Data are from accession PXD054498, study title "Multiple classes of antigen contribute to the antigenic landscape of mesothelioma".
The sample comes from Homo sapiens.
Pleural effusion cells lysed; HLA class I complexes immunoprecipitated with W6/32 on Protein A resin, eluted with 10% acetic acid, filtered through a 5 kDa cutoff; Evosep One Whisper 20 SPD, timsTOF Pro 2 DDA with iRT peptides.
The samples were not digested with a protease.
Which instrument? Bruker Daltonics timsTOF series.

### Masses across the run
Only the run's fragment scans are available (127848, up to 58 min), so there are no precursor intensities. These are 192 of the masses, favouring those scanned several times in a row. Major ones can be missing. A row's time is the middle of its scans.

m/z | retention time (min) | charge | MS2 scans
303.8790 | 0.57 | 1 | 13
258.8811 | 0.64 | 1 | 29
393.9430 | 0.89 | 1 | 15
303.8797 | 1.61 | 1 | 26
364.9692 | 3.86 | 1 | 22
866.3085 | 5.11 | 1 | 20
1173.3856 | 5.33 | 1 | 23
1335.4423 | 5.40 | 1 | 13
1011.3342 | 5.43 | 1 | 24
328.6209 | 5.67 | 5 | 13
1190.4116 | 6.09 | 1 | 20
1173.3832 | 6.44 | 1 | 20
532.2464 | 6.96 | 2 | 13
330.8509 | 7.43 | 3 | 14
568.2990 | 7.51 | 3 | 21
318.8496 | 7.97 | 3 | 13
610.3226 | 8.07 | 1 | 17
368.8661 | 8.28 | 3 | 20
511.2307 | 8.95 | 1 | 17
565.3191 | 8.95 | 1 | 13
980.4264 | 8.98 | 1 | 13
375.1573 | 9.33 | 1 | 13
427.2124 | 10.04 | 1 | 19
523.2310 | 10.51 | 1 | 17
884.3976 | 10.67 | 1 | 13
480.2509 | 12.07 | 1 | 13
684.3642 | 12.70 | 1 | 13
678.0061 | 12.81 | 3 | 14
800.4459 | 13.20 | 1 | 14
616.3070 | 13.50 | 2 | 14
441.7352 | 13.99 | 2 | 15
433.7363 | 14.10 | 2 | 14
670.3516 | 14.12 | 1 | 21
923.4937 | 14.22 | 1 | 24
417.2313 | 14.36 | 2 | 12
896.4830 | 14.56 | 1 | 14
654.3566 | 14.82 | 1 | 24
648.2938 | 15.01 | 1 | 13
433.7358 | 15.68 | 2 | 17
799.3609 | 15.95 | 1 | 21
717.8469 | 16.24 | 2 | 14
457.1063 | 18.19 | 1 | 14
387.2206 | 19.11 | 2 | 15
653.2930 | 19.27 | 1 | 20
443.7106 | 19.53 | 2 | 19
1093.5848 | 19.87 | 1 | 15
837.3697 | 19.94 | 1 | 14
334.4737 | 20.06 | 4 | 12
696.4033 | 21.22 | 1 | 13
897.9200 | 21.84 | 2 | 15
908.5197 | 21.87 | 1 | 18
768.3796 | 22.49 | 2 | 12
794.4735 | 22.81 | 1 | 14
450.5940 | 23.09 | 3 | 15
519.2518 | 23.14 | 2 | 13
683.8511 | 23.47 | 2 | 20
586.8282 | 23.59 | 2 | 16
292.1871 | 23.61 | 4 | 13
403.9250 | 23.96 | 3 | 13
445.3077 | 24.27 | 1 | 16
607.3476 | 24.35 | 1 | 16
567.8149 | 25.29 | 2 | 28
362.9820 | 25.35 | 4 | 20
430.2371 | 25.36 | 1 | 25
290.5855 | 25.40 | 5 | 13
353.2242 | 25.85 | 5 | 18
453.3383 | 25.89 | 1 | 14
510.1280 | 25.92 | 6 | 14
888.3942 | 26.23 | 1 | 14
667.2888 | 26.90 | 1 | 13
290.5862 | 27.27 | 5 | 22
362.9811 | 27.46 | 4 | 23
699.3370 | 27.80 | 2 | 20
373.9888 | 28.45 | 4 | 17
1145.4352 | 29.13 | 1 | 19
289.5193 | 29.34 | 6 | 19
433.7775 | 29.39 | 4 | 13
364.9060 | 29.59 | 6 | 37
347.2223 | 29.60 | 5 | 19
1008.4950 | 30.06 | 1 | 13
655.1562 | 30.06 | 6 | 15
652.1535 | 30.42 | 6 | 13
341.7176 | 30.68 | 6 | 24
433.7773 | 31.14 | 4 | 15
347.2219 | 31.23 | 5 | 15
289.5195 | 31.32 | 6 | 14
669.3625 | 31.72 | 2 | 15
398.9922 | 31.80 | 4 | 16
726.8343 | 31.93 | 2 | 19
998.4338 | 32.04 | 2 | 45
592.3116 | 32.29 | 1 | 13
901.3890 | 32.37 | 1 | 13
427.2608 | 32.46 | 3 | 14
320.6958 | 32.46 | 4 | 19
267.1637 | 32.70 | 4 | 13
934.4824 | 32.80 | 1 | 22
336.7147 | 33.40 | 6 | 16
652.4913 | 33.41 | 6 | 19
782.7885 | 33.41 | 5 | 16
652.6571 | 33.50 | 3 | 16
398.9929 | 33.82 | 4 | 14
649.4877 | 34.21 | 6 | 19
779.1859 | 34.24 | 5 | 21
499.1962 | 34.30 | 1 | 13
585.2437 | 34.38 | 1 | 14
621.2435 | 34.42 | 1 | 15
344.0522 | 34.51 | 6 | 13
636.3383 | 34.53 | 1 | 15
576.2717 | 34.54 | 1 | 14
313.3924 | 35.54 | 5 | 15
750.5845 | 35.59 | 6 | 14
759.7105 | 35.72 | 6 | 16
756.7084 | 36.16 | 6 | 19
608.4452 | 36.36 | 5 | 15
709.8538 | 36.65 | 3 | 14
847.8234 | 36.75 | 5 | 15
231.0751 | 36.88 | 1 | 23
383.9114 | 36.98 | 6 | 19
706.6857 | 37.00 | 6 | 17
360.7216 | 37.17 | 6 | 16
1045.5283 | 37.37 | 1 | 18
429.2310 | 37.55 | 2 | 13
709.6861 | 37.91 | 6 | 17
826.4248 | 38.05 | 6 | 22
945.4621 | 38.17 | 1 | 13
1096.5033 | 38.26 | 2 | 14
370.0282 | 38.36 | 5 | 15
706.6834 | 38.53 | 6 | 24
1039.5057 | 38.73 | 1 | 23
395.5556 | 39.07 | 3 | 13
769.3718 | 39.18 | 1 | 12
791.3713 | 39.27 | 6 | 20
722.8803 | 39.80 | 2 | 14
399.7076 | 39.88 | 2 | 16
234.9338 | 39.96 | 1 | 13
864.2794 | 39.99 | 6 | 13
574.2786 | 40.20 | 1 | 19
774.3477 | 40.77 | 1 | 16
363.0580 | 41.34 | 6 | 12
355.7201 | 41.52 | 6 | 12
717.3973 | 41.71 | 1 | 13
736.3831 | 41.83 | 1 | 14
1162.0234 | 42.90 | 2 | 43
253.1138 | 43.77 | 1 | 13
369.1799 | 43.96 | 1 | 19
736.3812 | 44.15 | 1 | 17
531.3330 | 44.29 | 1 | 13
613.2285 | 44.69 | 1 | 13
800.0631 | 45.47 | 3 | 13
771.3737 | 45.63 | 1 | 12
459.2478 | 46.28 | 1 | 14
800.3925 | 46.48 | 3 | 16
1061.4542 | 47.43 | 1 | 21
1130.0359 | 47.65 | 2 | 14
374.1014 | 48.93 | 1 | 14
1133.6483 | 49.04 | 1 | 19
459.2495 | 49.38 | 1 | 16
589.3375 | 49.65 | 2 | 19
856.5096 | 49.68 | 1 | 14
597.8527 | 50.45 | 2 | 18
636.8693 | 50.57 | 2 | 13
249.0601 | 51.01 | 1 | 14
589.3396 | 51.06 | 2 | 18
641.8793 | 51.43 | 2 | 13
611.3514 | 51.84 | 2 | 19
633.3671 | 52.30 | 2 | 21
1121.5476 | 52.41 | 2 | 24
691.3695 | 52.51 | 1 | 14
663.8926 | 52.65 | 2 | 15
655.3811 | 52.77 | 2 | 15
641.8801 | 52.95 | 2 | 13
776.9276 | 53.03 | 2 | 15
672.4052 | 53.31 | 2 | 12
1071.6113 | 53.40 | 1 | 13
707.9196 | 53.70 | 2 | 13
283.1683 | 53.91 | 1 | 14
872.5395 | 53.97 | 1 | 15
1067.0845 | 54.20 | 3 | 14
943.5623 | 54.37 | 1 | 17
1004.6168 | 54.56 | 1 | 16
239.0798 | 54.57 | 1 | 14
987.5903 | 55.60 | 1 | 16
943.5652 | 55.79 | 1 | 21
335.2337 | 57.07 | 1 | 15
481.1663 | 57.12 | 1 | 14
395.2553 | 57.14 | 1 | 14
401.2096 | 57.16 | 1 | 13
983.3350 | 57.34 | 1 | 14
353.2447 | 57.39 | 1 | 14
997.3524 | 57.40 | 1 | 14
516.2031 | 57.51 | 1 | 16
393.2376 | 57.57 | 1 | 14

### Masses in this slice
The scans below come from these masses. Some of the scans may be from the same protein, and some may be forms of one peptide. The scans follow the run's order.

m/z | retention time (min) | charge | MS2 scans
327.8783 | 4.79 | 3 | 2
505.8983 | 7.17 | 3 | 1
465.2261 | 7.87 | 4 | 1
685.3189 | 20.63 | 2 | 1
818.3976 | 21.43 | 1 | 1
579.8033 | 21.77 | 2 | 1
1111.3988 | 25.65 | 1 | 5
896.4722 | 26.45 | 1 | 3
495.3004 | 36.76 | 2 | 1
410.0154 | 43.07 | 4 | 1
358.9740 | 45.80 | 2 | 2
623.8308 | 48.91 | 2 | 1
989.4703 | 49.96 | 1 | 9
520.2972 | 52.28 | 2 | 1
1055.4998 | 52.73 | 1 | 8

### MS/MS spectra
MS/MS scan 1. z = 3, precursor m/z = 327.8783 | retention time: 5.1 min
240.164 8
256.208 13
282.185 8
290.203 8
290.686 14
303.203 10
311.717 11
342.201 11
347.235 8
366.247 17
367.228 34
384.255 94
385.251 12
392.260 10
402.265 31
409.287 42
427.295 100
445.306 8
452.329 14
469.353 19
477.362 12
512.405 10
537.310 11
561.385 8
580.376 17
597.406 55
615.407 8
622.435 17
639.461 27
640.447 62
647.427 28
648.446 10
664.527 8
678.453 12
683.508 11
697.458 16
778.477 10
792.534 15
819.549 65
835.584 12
Possible identities: no peptide assigned

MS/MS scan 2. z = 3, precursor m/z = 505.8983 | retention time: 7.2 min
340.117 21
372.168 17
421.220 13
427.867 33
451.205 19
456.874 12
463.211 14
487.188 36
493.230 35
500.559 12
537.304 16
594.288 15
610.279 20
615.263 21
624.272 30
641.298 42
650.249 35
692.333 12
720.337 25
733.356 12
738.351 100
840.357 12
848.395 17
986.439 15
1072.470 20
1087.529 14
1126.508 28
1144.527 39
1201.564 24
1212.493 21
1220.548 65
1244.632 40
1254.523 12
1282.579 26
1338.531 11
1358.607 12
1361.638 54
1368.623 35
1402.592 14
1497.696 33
Possible identities:
1. FSHDYKGSTSHHL (prob. 99%)
From: Apolipoprotein B-100 (APOB, P04114)
Peak labels: 340.117 = internal-SHD | 372.168 = b3 | 427.867 = y11^3+ | 456.874 = y12^3+ | 487.188 = b4 | 594.288 = y5 | 615.263 = b11-18^2+ | 624.272 = b11^2+ | 641.298 = y11^2+ | 650.249 = b5 | 720.337 = y7-18 | 738.351 = y7 | 1126.508 = y10-18 | 1144.527 = y10 | 1368.623 = y12

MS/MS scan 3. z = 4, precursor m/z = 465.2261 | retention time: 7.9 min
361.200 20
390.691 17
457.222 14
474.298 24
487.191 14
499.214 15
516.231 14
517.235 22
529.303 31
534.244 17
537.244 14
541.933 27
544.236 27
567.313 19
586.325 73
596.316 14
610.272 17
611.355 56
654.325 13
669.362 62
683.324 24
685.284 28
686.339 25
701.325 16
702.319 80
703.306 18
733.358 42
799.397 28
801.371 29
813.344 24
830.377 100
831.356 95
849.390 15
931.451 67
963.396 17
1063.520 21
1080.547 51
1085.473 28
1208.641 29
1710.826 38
Compared with scan 2, the neutral mass is about 342.20 Da heavier. Recurring here: scan 2's b4. Moved by the same mass, divided by the ion's charge: that scan's y7 to 1080.547 (y10 here), y11^3+ to 541.933 (y14^3+ here), y12 to 1710.826 (y15 here).
Possible identities:
1. FSHDYKGSTSHHLVSR (prob. 90%)
From: Apolipoprotein B-100 (APOB, P04114)
Peak labels: 474.298 = y4 | 487.191 = b4 | 541.933 = y14^3+ | 596.316 = y11-17^2+ | 611.355 = y5 | 1063.520 = y10-17 | 1080.547 = y10 | 1208.641 = y11 | 1710.826 = y15

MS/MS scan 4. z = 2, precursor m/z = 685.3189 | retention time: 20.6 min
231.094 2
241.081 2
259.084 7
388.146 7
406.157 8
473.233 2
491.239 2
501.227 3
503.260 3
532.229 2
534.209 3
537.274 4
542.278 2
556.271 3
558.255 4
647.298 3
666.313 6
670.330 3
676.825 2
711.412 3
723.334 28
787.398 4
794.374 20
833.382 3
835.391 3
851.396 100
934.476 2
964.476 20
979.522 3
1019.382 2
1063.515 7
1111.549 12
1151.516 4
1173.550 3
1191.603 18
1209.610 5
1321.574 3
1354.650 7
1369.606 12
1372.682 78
Possible identities:
1. EEFIGAGEQARY (prob. 99%)
From: Chondroitin sulfate glucuronyltransferase (CHPF2, Q9P2E5)
Peak labels: 231.094 = a2 | 241.081 = b2-18 | 388.146 = b3-18 | 406.157 = b3 | 501.227 = b4-18 | 537.274 = y4 | 556.271 = y10^2+ | 558.255 = b5-18 | 647.298 = b6 | 666.313 = y5 | 723.334 = y6 | 794.374 = y7 | 851.396 = y8 | 964.476 = y9 | 1111.549 = y10

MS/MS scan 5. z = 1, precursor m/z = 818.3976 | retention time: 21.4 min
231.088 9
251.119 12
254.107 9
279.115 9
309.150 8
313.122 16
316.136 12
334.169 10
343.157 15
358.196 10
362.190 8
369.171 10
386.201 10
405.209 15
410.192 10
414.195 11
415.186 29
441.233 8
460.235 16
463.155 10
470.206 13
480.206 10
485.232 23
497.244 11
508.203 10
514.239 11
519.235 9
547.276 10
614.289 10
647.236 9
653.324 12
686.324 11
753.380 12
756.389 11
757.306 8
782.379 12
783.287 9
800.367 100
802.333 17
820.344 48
Possible identities:
1. AEAAAAPAF (prob. 99%)
From: Chondroitin sulfate glucuronyltransferase (CHPF2, Q9P2E5)
Peak labels: 334.169 = y3 | 343.157 = b4 | 386.201 = a5 | 405.209 = y4 | 414.195 = b5 | 485.232 = b6 | 547.276 = y6 | 653.324 = b8

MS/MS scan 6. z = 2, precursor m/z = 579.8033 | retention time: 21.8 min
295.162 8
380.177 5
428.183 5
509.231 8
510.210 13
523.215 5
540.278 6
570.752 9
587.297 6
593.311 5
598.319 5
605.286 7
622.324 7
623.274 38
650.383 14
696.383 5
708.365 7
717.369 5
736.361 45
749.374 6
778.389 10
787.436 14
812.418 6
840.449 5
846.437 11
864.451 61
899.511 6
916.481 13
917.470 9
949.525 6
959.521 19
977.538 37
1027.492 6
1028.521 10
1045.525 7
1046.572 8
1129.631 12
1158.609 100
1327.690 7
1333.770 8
Possible identities:
1. IEEHNIKIY (prob. 99%)
From: Septin-2 (SEPTIN2, Q15019)
Peak labels: 295.162 = y2 | 509.231 = b4 | 623.274 = b5 | 650.383 = y5 | 708.365 = a6 | 736.361 = b6 | 787.436 = y6 | 846.437 = b7-18 | 864.451 = b7 | 916.481 = y7 | 917.470 = y7 13C | 959.521 = b8-18 | 977.538 = b8 | 1045.525 = y8 | 1158.609 = parent

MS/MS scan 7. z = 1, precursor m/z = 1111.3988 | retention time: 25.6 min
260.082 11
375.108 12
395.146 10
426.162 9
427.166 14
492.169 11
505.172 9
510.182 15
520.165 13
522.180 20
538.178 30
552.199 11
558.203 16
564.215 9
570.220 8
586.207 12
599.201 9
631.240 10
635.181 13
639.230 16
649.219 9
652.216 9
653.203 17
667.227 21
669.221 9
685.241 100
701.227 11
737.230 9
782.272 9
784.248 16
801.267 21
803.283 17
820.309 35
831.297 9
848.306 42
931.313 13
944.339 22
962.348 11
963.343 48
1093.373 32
Possible identities:
1. YFDSGDYNM (prob. 99%)
From: Alpha-endosulfine (ENSA, O43768) (or a close relative)
Peak labels: 260.082 = internal-DSG | 375.108 = internal-DSGD | 426.162 = b3 | 427.166 = y3 | 552.199 = b5-18 | 570.220 = b5 | 599.201 = y5 | 667.227 = b6-18 | 669.221 = y6-17 | 685.241 = b6 | 784.248 = y7-17 | 801.267 = y7 | 820.309 = a7 | 848.306 = b7 | 931.313 = y8-17 | 944.339 = b8-18 | 962.348 = b8 | 1093.373 = parent-18

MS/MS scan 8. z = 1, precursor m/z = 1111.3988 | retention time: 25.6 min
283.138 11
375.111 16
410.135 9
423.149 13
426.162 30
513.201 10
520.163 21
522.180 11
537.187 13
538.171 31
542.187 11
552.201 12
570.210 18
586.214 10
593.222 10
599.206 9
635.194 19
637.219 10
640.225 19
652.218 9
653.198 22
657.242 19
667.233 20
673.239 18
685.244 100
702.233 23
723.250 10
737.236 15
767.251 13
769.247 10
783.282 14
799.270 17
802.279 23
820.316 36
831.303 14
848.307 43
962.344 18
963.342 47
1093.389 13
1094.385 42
Same precursor as scan 7 and at about the same time. Recurring here: that scan's b3, b5, b6, b7, b8 and y5.
Possible identities:
1. YFDSGDYNM (prob. 99%)
From: Alpha-endosulfine (ENSA, O43768) (or a close relative)
Peak labels: 283.138 = a2 | 375.111 = internal-DSGD | 423.149 = internal-SGDY | 426.162 = b3 | 513.201 = b4 | 542.187 = y4 | 552.201 = b5-18 | 570.210 = b5 | 599.206 = y5 | 657.242 = a6 | 667.233 = b6-18 | 685.244 = b6 | 820.316 = a7 | 848.307 = b7 | 962.344 = b8 | 1093.389 = parent-18 | 1094.385 = parent-17

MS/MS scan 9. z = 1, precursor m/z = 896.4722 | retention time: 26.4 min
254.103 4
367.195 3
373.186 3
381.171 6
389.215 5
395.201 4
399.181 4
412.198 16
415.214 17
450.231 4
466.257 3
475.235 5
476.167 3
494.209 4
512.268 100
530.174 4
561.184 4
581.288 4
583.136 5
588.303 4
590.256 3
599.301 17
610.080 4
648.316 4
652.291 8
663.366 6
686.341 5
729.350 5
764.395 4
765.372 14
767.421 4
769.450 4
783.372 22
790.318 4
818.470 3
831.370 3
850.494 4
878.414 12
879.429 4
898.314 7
Possible identities:
1. LPSSPPDAL (prob. 99%)
From: Transforming acidic coiled-coil-containing protein 1 (TACC1, O75410)
Peak labels: 367.195 = b4-18 | 381.171 = internal-PPDA | 415.214 = y4 | 512.268 = y5 | 581.288 = y6-18 | 599.301 = y6 | 686.341 = y7 | 765.372 = b8 | 783.372 = y8 | 879.429 = parent-17

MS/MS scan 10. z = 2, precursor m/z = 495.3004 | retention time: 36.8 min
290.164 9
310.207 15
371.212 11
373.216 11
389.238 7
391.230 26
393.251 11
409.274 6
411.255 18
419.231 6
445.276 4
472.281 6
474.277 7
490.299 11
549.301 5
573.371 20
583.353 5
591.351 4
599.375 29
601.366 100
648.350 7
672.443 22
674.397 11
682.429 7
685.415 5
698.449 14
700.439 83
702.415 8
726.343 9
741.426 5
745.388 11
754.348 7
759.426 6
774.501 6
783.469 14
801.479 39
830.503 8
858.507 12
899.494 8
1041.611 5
Possible identities:
1. KYVPLVTGL (prob. 99%)
From: F-box only protein 38 (FBXO38, Q6PIJ6)
Peak labels: 290.164 = y3 | 310.207 = internal-VPL | 373.216 = b3-18 | 389.238 = y4 | 391.230 = b3 | 409.274 = internal-VPLV | 411.255 = internal-PLVT | 573.371 = a5 | 583.353 = b5-18 | 599.375 = y6 | 601.366 = b5 | 672.443 = a6 | 682.429 = b6-18 | 698.449 = y7 | 700.439 = b6 | 783.469 = b7-18 | 801.479 = b7 | 830.503 = a8 | 858.507 = b8

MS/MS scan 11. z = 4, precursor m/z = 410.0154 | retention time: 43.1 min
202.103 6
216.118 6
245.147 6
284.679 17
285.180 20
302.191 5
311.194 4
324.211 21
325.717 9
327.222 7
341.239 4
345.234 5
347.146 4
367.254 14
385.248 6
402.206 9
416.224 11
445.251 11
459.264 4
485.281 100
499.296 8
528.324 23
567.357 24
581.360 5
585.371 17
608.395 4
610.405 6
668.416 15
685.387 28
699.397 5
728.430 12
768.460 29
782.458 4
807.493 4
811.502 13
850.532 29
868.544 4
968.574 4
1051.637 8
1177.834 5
Possible identities: unassigned

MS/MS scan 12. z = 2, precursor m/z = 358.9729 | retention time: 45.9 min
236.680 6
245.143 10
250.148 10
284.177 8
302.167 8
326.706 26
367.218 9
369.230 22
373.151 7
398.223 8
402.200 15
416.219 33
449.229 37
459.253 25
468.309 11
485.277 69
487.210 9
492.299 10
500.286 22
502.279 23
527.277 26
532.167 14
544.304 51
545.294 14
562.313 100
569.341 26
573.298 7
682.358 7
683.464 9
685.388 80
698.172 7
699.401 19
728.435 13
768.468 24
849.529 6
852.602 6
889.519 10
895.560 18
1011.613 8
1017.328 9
Possible identities: unidentified

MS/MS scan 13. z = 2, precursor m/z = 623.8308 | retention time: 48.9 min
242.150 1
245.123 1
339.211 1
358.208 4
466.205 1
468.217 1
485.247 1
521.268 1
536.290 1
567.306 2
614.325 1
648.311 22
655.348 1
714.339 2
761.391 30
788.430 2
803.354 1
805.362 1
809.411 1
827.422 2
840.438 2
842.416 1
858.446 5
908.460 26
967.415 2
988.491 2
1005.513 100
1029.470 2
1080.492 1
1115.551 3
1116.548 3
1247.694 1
Possible identities:
1. LQPFIYYRF (prob. 99%)
From: Transmembrane protein 33 (TMEM33, P57088)
Peak labels: 242.150 = b2 | 245.123 = internal-PF | 358.208 = internal-PFI | 468.217 = y3-17 | 485.247 = y3 | 521.268 = internal-PFIY | 648.311 = y4 | 761.391 = y5 | 840.438 = internal-PFIYYR | 908.460 = y6 | 988.491 = y7-17 | 1005.513 = y7 | 1116.548 = y8-17

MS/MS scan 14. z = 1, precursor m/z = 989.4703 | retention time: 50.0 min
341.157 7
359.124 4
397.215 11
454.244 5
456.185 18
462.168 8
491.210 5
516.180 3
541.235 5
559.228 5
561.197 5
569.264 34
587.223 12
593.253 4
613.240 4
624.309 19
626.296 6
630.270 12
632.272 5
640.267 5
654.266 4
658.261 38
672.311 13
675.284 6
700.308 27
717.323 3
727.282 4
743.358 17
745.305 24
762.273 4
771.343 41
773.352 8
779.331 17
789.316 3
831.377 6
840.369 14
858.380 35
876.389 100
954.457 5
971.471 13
Possible identities:
1. IPWGDMASL (prob. 99%)
From: Vacuolar protein sorting-associated protein 29 (VPS29, Q9UBQ0)
Peak labels: 341.157 = internal-PWG | 397.215 = b3 | 454.244 = b4 | 456.185 = internal-PWGD | 569.264 = b5 | 587.223 = internal-PWGDM | 593.253 = y6 | 658.261 = internal-PWGDMA | 672.311 = a6 | 700.308 = b6 | 743.358 = a7 | 771.343 = b7 | 779.331 = y7 | 840.369 = b8-18 | 858.380 = b8 | 876.389 = y8 | 971.471 = parent-18

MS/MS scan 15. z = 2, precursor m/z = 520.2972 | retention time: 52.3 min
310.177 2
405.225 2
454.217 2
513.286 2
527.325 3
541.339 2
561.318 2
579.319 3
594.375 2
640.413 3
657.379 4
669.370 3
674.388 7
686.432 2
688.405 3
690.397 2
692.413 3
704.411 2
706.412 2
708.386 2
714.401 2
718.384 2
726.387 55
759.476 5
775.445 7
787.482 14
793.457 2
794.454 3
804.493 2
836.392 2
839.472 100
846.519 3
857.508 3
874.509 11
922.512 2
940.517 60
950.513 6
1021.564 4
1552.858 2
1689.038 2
Possible identities:
1. VTIGRLFSF (prob. 99%)
From: Importin-4 (IPO4, Q8TEX9)
Peak labels: 527.325 = b5 | 640.413 = b6 | 669.370 = y5 | 708.386 = y6-18 | 726.387 = y6 | 759.476 = a7 | 787.482 = b7 | 839.472 = y7 | 846.519 = a8 | 874.509 = b8 | 922.512 = y8-18 | 940.517 = y8

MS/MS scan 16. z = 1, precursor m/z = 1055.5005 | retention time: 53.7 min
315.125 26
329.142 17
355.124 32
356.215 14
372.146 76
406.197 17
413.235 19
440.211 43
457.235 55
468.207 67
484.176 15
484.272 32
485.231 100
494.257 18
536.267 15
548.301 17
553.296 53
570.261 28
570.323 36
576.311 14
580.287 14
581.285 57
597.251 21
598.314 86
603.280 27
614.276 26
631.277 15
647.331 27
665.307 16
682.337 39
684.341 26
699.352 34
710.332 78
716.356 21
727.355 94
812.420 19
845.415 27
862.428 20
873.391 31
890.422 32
Possible identities:
1. NEAGLLEYF (prob. 99%)
From: Oxysterol-binding protein-related protein 11 (OSBPL11, Q9BXB4)
Peak labels: 315.125 = b3 | 329.142 = y2 | 355.124 = b4-17 | 356.215 = internal-LLE | 372.146 = b4 | 406.197 = internal-LEY | 413.235 = internal-GLLE | 457.235 = a5 | 468.207 = b5-17 | 485.231 = b5 | 570.323 = a6 | 580.287 = b6-18 | 581.285 = b6-17 | 598.314 = b6 | 684.341 = y5 | 699.352 = a7 | 710.332 = b7-17 | 727.355 = b7 | 812.420 = y7 | 862.428 = a8 | 873.391 = b8-17 | 890.422 = b8

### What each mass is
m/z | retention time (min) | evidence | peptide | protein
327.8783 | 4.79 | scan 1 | no label | -
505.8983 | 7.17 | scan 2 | FSHDYKGSTSHHL | APOB
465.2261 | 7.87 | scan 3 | FSHDYKGSTSHHLVSR | APOB
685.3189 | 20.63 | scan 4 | EEFIGAGEQARY | CHPF2
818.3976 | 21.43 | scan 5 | AEAAAAPAF | CHPF2
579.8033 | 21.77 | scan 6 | IEEHNIKIY | SEPTIN2
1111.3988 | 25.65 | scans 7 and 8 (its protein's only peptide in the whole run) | YFDSGDYNM | ENSA (or a close relative) (rests on one peptide)
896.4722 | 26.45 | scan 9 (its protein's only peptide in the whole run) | LPSSPPDAL | TACC1 (rests on one peptide)
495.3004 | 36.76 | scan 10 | KYVPLVTGL | FBXO38
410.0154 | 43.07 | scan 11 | no label | -
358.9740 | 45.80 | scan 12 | no label | -
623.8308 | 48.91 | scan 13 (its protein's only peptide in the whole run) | LQPFIYYRF | TMEM33 (rests on one peptide)
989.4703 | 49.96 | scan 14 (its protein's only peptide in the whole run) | IPWGDMASL | VPS29 (rests on one peptide)
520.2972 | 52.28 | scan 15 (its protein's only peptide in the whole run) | VTIGRLFSF | IPO4 (rests on one peptide)
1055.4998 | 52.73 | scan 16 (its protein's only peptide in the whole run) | NEAGLLEYF | OSBPL11 (rests on one peptide)

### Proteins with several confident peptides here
- Scans 2 and 3: 2 peptides of Apolipoprotein B-100 (APOB, P04114). These scans cover residues 1942-1957 of its 4563 residues.
- Scans 4 and 5: 2 peptides of Chondroitin sulfate glucuronyltransferase (CHPF2, Q9P2E5). These scans cover residues 211-222 and 498-506 of its 772 residues.